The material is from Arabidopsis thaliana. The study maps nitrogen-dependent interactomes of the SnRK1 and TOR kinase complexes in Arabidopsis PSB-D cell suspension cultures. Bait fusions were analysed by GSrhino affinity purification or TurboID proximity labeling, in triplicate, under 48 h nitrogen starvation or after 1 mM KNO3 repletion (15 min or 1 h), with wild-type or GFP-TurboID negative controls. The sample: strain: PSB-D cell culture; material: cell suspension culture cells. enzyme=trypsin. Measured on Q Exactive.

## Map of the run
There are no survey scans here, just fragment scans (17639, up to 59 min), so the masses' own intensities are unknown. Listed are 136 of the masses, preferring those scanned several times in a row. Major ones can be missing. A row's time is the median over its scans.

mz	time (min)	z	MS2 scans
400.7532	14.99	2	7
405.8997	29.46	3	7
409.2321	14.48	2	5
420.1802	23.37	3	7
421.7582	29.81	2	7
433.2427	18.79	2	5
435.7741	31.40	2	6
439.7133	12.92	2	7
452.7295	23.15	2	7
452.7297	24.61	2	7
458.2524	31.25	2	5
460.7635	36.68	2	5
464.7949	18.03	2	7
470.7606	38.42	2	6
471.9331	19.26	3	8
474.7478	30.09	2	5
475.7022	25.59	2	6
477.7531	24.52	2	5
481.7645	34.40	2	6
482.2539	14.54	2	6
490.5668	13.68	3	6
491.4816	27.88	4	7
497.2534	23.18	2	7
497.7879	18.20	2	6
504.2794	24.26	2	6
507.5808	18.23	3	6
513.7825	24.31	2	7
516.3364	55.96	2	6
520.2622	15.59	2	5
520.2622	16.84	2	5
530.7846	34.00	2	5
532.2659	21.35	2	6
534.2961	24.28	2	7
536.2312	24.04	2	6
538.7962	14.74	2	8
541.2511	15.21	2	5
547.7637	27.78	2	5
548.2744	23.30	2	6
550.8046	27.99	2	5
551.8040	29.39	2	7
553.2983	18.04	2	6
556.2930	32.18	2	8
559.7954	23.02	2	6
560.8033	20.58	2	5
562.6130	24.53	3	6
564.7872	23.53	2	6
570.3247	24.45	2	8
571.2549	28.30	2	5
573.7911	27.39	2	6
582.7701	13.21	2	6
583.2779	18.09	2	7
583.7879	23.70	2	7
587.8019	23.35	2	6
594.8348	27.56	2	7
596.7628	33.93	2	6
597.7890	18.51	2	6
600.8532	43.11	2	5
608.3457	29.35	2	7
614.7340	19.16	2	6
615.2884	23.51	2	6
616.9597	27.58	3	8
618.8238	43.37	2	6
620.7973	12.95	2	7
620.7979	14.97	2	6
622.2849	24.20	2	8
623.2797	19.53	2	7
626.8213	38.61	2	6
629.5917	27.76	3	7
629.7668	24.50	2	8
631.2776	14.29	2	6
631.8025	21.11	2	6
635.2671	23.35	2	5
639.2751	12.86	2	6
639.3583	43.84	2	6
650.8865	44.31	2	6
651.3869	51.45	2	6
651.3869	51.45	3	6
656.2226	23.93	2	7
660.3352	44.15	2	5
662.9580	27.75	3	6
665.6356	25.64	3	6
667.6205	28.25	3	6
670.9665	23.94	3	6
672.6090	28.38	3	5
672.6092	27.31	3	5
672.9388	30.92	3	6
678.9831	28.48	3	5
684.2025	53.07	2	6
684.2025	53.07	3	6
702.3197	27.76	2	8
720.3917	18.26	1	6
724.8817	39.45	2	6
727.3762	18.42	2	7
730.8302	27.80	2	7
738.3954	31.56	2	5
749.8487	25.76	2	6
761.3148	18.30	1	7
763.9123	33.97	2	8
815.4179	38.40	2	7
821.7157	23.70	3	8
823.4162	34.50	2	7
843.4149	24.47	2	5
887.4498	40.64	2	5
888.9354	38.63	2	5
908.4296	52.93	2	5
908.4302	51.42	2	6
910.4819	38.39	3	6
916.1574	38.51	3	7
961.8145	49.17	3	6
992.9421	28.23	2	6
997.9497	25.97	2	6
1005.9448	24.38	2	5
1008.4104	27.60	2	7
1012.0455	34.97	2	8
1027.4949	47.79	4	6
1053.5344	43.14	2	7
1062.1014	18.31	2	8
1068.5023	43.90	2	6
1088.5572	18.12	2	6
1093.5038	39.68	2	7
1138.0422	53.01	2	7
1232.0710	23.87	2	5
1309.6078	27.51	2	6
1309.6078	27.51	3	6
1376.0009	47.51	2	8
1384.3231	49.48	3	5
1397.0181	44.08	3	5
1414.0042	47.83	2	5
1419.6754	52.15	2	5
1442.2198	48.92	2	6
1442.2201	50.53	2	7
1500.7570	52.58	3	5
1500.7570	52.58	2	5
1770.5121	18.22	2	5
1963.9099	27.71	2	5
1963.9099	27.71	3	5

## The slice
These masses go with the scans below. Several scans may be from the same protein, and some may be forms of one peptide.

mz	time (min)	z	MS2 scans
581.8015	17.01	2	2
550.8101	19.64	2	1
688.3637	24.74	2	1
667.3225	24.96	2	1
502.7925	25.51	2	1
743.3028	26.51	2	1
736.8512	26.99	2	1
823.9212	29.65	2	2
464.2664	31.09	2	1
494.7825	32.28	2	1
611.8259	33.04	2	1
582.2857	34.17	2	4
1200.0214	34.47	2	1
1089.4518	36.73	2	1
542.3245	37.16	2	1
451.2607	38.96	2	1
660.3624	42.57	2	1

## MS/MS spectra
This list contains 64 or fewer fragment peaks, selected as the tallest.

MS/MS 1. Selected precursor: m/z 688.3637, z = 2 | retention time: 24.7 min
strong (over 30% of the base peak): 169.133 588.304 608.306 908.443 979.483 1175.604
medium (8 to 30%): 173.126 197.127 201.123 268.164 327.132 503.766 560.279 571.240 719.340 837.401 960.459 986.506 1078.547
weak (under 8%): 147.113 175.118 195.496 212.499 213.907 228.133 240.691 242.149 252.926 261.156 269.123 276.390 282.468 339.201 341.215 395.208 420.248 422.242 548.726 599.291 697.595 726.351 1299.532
Peak annotations: y(1) 147.113; internal VP-CO 169.133; a(2) 173.126; internal VP 197.127; b(2) 201.123; internal VAA 242.149; y(2) 261.156; internal PVA 268.164; internal PVAA 339.201; y(11)++ 588.304; y(5) 608.306; y(6)-NH3 719.340; y(7) 837.401; y(8) 908.443; y(9) 979.483; y(10) 1078.547; y(11) 1175.604
Best hit: TVPVAATQPSYNK (99%)
Source protein: Uncharacterized protein (AN1_LOCUS24596, A0A5S9YAR6)

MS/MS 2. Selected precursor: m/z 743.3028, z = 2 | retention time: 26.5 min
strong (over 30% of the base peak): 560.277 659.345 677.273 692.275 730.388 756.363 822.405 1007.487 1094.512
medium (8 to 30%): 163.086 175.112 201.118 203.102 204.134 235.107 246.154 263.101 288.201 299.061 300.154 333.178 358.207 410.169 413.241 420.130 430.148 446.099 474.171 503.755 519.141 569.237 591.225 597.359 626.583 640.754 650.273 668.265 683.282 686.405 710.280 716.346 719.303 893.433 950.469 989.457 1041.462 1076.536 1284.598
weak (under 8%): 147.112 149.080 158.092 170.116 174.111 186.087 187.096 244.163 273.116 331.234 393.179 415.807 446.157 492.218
Peak annotations: none made
Best hit: unassigned

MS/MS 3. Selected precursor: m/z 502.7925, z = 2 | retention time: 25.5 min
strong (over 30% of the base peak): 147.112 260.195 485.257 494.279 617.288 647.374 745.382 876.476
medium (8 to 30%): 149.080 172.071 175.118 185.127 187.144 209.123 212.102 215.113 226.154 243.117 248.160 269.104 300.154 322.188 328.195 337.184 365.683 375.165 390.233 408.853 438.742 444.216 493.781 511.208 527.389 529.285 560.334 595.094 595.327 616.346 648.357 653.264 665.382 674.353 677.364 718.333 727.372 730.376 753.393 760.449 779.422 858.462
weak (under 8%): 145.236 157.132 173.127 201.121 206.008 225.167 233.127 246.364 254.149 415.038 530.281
Peak annotations: y(1) 147.112; internal PN 212.102; b(2) 226.154; y(2) 260.195; b(3)-H2O 322.188; internal PNY 375.165; y(7)++ 438.742; precursor-H2O++ 493.781; precursor-NH3++ 494.279; b(5) 616.346; internal PNYLE 617.288; y(5)-H2O 647.374; y(5)-NH3 648.357; y(5) 665.382; b(6)-H2O 727.372; internal PNYLEI 730.376; b(6) 745.382; y(6) 779.422; b(7) 858.462; y(7) 876.476
Best hit: KPNYLEIK (99%)
Source protein: Expansin-like A1 (EXLA1, Q9LZT4)

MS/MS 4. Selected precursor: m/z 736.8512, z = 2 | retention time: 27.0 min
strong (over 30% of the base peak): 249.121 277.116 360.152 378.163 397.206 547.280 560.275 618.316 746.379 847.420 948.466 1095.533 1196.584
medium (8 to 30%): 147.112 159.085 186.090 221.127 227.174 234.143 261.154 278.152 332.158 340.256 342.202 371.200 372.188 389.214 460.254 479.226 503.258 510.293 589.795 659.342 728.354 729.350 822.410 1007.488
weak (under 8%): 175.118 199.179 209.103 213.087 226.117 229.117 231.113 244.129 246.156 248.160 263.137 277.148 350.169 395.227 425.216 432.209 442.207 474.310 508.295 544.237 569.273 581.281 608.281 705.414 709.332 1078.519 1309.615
Peak annotations: y(1) 147.112; y(2)-NH3 244.129; a(2) 249.121; y(2) 261.154; b(2) 277.116; a(3) 350.169; b(3)-H2O 360.152; y(3)-H2O 371.200; y(3)-NH3 372.188; b(3) 378.163; y(3) 389.214; y(4) 460.254; y(5) 547.280; y(11)-H2O++ 589.795; y(6) 618.316; y(7)-H2O 728.354; y(7)-NH3 729.350; y(7) 746.379; y(8) 847.420; y(9) 948.466; y(10)-NH3 1078.519; y(10) 1095.533; y(11) 1196.584
Best hit: FETFTTQASAQNK (99%)
Source protein: hypothetical protein (AT9943_LOCUS3133, A0A7G2E0N8)

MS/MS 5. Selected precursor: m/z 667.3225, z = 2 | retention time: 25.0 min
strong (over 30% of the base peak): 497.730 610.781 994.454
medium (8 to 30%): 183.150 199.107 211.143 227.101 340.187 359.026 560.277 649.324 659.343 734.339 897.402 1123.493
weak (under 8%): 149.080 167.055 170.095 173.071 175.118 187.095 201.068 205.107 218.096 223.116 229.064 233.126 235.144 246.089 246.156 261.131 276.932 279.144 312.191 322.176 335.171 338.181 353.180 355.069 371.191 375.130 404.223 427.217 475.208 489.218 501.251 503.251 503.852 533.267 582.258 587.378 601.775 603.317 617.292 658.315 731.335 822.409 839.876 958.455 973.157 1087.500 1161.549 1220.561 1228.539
Peak annotations: y(1) 175.118; a(2) 183.150; internal PE-CO 199.107; b(2) 211.143; internal PE 227.101; y(2) 246.156; a(3) 312.191; b(3)-H2O 322.176; b(3) 340.187; y(4) 404.223; y(9)-NH3++ 489.218; y(9)++ 497.730; y(5) 533.267; y(11)-H2O++ 601.775; y(11)++ 610.781; precursor-H2O++ 658.315; y(7) 734.339; y(8) 897.402; y(9) 994.454; y(10) 1123.493
Best hit: LPEPYSNESAAR (99%)
Source protein: Cytochrome c1 2, heme protein, mitochondrial (CYC1-2, Q9FKS5)

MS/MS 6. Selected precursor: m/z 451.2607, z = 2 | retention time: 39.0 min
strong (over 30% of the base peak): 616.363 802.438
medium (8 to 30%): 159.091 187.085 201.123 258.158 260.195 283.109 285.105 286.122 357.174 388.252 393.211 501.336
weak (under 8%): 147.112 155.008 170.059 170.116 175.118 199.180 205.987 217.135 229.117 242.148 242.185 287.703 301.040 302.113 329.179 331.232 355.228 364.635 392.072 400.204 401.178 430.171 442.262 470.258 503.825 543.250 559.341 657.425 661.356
Peak annotations: y(1) 147.112; imm W 159.091; internal DI-CO 201.123; internal DI 229.117; internal IGA 242.148; y(2)-H2O 242.185; a(2) 258.158; y(2) 260.195; internal WD 302.113; y(3) 331.232; internal DIGA 357.174; y(4) 388.252; y(7)-NH3++ 393.211; b(3) 401.178; y(5) 501.336; y(6) 616.363; y(7) 802.438
Best hit: VWDIGALK (99%)
Source protein: Coatomer subunit alpha-2 (At2g21390, Q9SJT9)

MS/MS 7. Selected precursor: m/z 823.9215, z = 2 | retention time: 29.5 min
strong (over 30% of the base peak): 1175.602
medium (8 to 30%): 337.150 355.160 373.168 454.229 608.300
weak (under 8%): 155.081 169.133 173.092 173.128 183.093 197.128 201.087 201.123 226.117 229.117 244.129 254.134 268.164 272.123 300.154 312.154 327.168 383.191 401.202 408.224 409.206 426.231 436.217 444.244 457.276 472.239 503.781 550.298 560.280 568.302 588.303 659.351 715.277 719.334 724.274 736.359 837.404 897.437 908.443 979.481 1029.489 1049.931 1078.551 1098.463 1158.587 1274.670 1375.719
Against scan 1, this peptide measures about 271.12 Da heavier. Shared peaks include that scan's y(5), y(7), y(8), y(9), y(10), y(11) and y(11)++. Moved by the same mass: scan 1's b(2) to 472.239 (b(5) here).
Peak annotations: internal VP-CO 169.133; a(2) 173.092; internal TV-CO 173.128; internal VP 197.128; b(2) 201.087; internal TV 201.123; internal QP 226.117; a(3) 244.129; internal PVA 268.164; b(3) 272.123; internal TQP 327.168; b(4)-H2O 355.160; b(4) 373.168; a(5) 444.244; b(5)-H2O 454.229; b(5) 472.239; y(11)++ 588.303; y(5) 608.300; y(6)-NH3 719.334; y(6) 736.359; y(7) 837.404; y(8) 908.443; y(9) 979.481; y(10) 1078.551; y(11)-NH3 1158.587; y(11) 1175.602; y(12) 1274.670; y(13) 1375.719
Best hit: EAATVPVAATQPSYNK (99%)
Source protein: Uncharacterized protein (AN1_LOCUS24596, A0A5S9YAR6)

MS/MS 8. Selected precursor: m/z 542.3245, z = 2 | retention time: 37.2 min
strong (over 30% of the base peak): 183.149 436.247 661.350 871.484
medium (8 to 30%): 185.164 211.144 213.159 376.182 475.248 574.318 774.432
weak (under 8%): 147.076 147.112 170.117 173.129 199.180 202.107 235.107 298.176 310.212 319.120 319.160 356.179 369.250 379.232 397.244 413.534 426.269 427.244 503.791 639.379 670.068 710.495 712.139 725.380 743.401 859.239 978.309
Peak annotations: y(1) 147.112; internal LP-CO 183.149; a(2) 185.164; internal LP 211.144; b(2) 213.159; internal PIS 298.176; b(3) 310.212; y(3) 319.160; y(4) 376.182; internal PISV 397.244; y(9)-H2O++ 427.244; y(9)++ 436.247; y(5) 475.248; y(6) 574.318; y(7) 661.350; y(8) 774.432; y(9) 871.484
Best hit: VLPISVVGGDK (99%)
Source protein: hypothetical protein (AT9943_LOCUS3133, A0A7G2E0N8)

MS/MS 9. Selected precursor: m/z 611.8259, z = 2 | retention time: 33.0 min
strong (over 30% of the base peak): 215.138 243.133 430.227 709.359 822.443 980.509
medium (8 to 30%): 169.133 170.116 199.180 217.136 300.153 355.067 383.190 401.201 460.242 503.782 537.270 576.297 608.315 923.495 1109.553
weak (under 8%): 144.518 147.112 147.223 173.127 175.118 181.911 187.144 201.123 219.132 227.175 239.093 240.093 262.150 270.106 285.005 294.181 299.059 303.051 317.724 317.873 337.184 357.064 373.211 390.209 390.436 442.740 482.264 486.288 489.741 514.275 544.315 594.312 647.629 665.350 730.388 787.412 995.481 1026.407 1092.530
Peak annotations: y(1) 175.118; a(2) 215.138; b(2) 243.133; y(2) 262.150; b(3) 300.153; b(4)-H2O 383.190; y(3) 390.209; b(4) 401.201; y(4) 537.270; y(5) 608.315; y(6) 709.359; y(7) 822.443; y(8) 923.495; y(9) 980.509; y(10)-NH3 1092.530; y(10) 1109.553
Best hit: LEGTITAFQSR (99%)
Source protein: hypothetical protein (AT9943_LOCUS3133, A0A7G2E0N8)

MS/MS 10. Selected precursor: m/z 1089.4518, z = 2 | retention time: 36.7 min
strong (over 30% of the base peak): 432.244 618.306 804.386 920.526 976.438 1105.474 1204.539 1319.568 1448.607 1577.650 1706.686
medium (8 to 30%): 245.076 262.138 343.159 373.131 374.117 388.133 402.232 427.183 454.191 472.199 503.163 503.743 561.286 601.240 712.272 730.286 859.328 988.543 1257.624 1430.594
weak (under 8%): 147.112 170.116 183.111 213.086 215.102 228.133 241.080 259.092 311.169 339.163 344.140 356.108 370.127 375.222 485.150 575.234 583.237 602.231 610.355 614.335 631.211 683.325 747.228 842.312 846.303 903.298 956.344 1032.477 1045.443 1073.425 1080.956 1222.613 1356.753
Peak annotations: y(1) 147.112; internal VD 215.102; b(3) 228.133; internal EE-H2O 241.080; internal DE 245.076; internal EE 259.092; y(2) 262.138; b(4) 343.159; internal DEE-H2O 356.108; internal DEE 374.117; y(3) 375.222; internal EEE 388.133; y(4) 432.244; b(5)-H2O 454.191; b(5) 472.199; y(5) 561.286; b(6)-H2O 583.237; b(6) 601.240; y(6) 618.306; b(7)-H2O 712.272; b(7) 730.286; y(7) 804.386; b(8) 859.328; b(9)-H2O 956.344; y(9) 976.438; b(10) 1073.425; y(10) 1105.474; y(11) 1204.539; y(12) 1319.568; y(13)-H2O 1430.594; y(13) 1448.607; y(14) 1577.650; y(15) 1706.686
Best hit: GAVDEEEEDVEGDWGEGLDK (99%)
Source protein: Coatomer subunit alpha-2 (At2g21390, Q9SJT9)

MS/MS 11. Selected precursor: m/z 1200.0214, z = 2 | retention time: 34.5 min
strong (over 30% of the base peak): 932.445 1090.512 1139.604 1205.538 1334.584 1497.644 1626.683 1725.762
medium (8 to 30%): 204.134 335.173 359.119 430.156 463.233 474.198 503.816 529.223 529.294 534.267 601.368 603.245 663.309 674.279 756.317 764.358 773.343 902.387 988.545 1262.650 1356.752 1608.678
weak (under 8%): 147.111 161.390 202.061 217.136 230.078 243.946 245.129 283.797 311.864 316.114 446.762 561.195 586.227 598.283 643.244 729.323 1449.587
Peak annotations: y(1) 147.111; y(2) 204.134; a(2) 217.136; internal ND 230.078; b(2) 245.129; internal DEA 316.114; y(3) 335.173; internal NDE 359.119; internal NDEA 430.156; y(4) 463.233; b(4) 474.198; y(5) 534.267; internal PATEAQ 598.283; b(5) 603.245; y(6) 663.309; b(6) 674.279; b(7)-NH3 756.317; y(7) 764.358; b(7) 773.343; b(8) 902.387; y(9) 932.445; y(11) 1090.512; y(12) 1205.538; y(13) 1334.584; b(13)-H2O 1449.587; y(14) 1497.644; y(15)-H2O 1608.678; y(15) 1626.683; y(16) 1725.762
Best hit: MLNDEAVEYEDGTPATEAQMGK (99%)
Source protein: Cytochrome c1 2, heme protein, mitochondrial (CYC1-2, Q9FKS5)

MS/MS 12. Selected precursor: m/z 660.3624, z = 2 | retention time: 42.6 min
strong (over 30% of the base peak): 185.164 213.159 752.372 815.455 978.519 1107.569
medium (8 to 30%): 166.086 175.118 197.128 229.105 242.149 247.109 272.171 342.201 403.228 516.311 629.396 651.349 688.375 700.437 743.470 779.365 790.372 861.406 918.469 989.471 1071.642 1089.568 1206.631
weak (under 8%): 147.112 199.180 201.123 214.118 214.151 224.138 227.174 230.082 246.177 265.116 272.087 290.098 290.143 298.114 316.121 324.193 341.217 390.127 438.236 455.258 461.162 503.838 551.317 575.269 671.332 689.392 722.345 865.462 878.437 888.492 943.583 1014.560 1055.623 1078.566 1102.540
Peak annotations: y(1) 175.118; a(2) 185.164; internal LL-CO 199.180; b(2) 213.159; internal LL 227.174; y(2) 290.143; b(3)-H2O 324.193; b(3) 342.201; y(3) 403.228; y(4) 516.311; y(5) 629.396; precursor-H2O++ 651.349; y(6) 700.437; y(7) 815.455; y(8) 978.519; y(9) 1107.569; y(10) 1206.631
Best hit: LVEYDALLLDR (99%)
Source protein: Phosphoenolpyruvate carboxylase 1 (PPC1, Q9MAH0) (or a close relative)

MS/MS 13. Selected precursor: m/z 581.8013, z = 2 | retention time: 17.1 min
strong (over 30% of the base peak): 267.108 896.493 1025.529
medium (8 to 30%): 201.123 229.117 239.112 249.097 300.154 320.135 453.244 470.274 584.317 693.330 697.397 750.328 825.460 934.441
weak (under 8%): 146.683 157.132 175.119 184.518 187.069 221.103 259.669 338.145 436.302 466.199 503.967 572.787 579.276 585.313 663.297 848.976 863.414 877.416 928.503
Peak annotations: y(1) 175.119; a(2) 239.112; b(2)-H2O 249.097; b(2) 267.108; b(3)-H2O 320.135; b(3) 338.145; y(4)-NH3 453.244; b(4) 466.199; y(4) 470.274; y(5) 584.317; b(6) 693.330; y(6) 697.397; y(7) 825.460; y(8) 896.493; y(9) 1025.529
Best hit: HEAQLNPPTR (99%)
Source protein: Uncharacterized protein (AN1_LOCUS24596, A0A5S9YAR6)

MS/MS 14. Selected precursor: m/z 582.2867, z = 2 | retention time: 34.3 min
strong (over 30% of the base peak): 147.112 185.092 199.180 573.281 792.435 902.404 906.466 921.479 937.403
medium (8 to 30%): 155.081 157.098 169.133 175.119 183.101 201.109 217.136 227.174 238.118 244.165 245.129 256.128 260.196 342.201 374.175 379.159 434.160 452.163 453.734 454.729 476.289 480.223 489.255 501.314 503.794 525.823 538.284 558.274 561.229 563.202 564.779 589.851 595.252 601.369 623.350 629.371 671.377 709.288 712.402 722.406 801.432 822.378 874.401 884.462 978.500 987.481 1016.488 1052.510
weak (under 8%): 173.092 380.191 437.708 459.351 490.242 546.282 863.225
Peak annotations: y(1) 175.119; a(2) 199.180; b(2) 227.174; b(3) 342.201; y(4) 480.223; precursor-H2O++ 573.281; y(5) 595.252; y(6) 709.288; y(7) 822.378; y(8) 937.403
Best hit: LLDINDSMSR (90%)
Source protein: hypothetical protein (At2g45200, A0A178VWX1)

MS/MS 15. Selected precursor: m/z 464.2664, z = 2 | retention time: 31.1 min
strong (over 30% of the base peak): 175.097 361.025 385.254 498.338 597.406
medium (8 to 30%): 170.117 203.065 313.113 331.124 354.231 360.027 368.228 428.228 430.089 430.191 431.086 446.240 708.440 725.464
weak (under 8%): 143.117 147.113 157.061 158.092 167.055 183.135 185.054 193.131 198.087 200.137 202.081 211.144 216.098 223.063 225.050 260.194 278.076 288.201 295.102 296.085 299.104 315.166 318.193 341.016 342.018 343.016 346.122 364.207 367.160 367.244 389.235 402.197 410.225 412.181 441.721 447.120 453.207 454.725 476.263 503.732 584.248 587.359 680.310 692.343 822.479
Peak annotations: y(1)-NH3 158.092; b(2)-H2O 185.054; internal SQ-H2O 198.087; b(2) 203.065; internal IP 211.144; internal SQ 216.098; y(2) 288.201; b(3)-H2O 313.113; internal SQV 315.166; b(3) 331.124; y(3)-H2O 367.244; y(3)-NH3 368.228; y(3) 385.254; a(4) 402.197; b(4)-H2O 412.181; b(4) 430.191; y(4) 498.338; y(5) 597.406; y(6)-NH3 708.440; y(6) 725.464
Best hit: DSQVIPIR (99%)
Source protein: Coatomer subunit alpha-2 (At2g21390, Q9SJT9) (or a close relative)

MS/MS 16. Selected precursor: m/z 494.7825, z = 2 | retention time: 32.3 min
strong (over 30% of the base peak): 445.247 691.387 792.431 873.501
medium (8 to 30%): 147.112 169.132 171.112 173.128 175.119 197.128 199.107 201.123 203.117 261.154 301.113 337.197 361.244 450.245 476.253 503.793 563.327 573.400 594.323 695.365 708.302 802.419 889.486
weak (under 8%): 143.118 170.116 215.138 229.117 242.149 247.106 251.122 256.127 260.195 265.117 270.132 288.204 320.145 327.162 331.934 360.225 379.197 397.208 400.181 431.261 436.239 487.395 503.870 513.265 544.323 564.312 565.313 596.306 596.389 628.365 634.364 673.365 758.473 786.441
Peak annotations: a(2) 169.132; internal PT-CO 171.112; y(1) 175.119; b(2) 197.128; internal PT 199.107; internal IQ 242.149; internal PTG 256.127; y(8)-H2O++ 436.239; y(8)++ 445.247; y(3) 450.245; y(4) 563.327; y(5) 634.364; y(6) 691.387; y(7) 792.431; y(8) 889.486
Best hit: VPTGAIQFR (99%)
Source protein: Expansin-like A1 (EXLA1, Q9LZT4)

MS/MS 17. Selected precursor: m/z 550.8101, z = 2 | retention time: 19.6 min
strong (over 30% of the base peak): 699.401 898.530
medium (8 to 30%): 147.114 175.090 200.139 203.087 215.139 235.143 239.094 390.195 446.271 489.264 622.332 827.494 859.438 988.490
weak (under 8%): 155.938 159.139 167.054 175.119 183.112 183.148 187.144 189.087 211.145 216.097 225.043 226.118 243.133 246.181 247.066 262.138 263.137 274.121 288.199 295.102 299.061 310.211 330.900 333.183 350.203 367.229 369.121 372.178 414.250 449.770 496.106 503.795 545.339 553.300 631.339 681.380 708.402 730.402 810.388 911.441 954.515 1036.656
Peak annotations: y(1) 147.114; a(2) 175.090; internal PI-CO 183.148; internal AK 200.139; b(2) 203.087; internal PI 211.145; y(2) 262.138; b(3) 274.121; internal PIV 310.211; y(7)++ 350.203; y(4) 390.195; y(8)++ 414.250; y(9)++ 449.770; y(5) 489.264; y(7) 699.401; y(8) 827.494; y(9) 898.530; b(10) 954.515
Best hit: AMAKPIVGADK (99%)
Source protein: Expansin-like A1 (EXLA1, Q9LZT4)

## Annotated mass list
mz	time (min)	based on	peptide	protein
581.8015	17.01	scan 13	HEAQLNPPTR	Uncharacterized protein (A0A5S9YAR6)
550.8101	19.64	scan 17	AMAKPIVGADK	EXLA1
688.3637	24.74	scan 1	TVPVAATQPSYNK	Uncharacterized protein (A0A5S9YAR6)
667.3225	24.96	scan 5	LPEPYSNESAAR	CYC1-2
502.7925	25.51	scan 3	KPNYLEIK	EXLA1
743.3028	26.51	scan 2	not assigned	-
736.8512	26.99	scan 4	FETFTTQASAQNK	hypothetical protein (A0A7G2E0N8)
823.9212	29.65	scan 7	EAATVPVAATQPSYNK	Uncharacterized protein (A0A5S9YAR6)
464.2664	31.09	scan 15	DSQVIPIR	At2g21390 (or a close relative)
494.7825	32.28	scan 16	VPTGAIQFR	EXLA1
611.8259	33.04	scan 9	LEGTITAFQSR	hypothetical protein (A0A7G2E0N8)
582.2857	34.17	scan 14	LLDINDSMSR	hypothetical protein (A0A178VWX1)
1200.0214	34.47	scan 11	MLNDEAVEYEDGTPATEAQMGK	CYC1-2
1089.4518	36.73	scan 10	GAVDEEEEDVEGDWGEGLDK	At2g21390
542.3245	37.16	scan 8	VLPISVVGGDK	hypothetical protein (A0A7G2E0N8)
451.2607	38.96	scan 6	VWDIGALK	At2g21390
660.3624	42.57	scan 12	LVEYDALLLDR	PPC1 (or a close relative)

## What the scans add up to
- Scans 1, 7 and 13: 3 peptides of Uncharacterized protein (AN1_LOCUS24596, A0A5S9YAR6). These scans cover residues 149-158 and 252-267 of its 455 residues.
- Scans 3, 16 and 17: 3 peptides of Expansin-like A1 (EXLA1, Q9LZT4). These scans cover residues 115-125, 159-166 and 206-214 of its 265 residues.
- Scans 4, 8 and 9: 3 peptides of hypothetical protein (AT9943_LOCUS3133, A0A7G2E0N8). These scans cover residues 82-92 and 265-288 of its 599 residues.
- Scans 5 and 11: 2 peptides of Cytochrome c1 2, heme protein, mitochondrial (CYC1-2, Q9FKS5). These scans cover residues 157-168 and 229-250 of its 307 residues.
- Scans 6, 10 and 15: 3 peptides of Coatomer subunit alpha-2 (At2g21390, Q9SJT9). These scans cover residues 161-168, 350-357 and 828-847 of its 1218 residues. 1 of the peptides could also come from a close relative.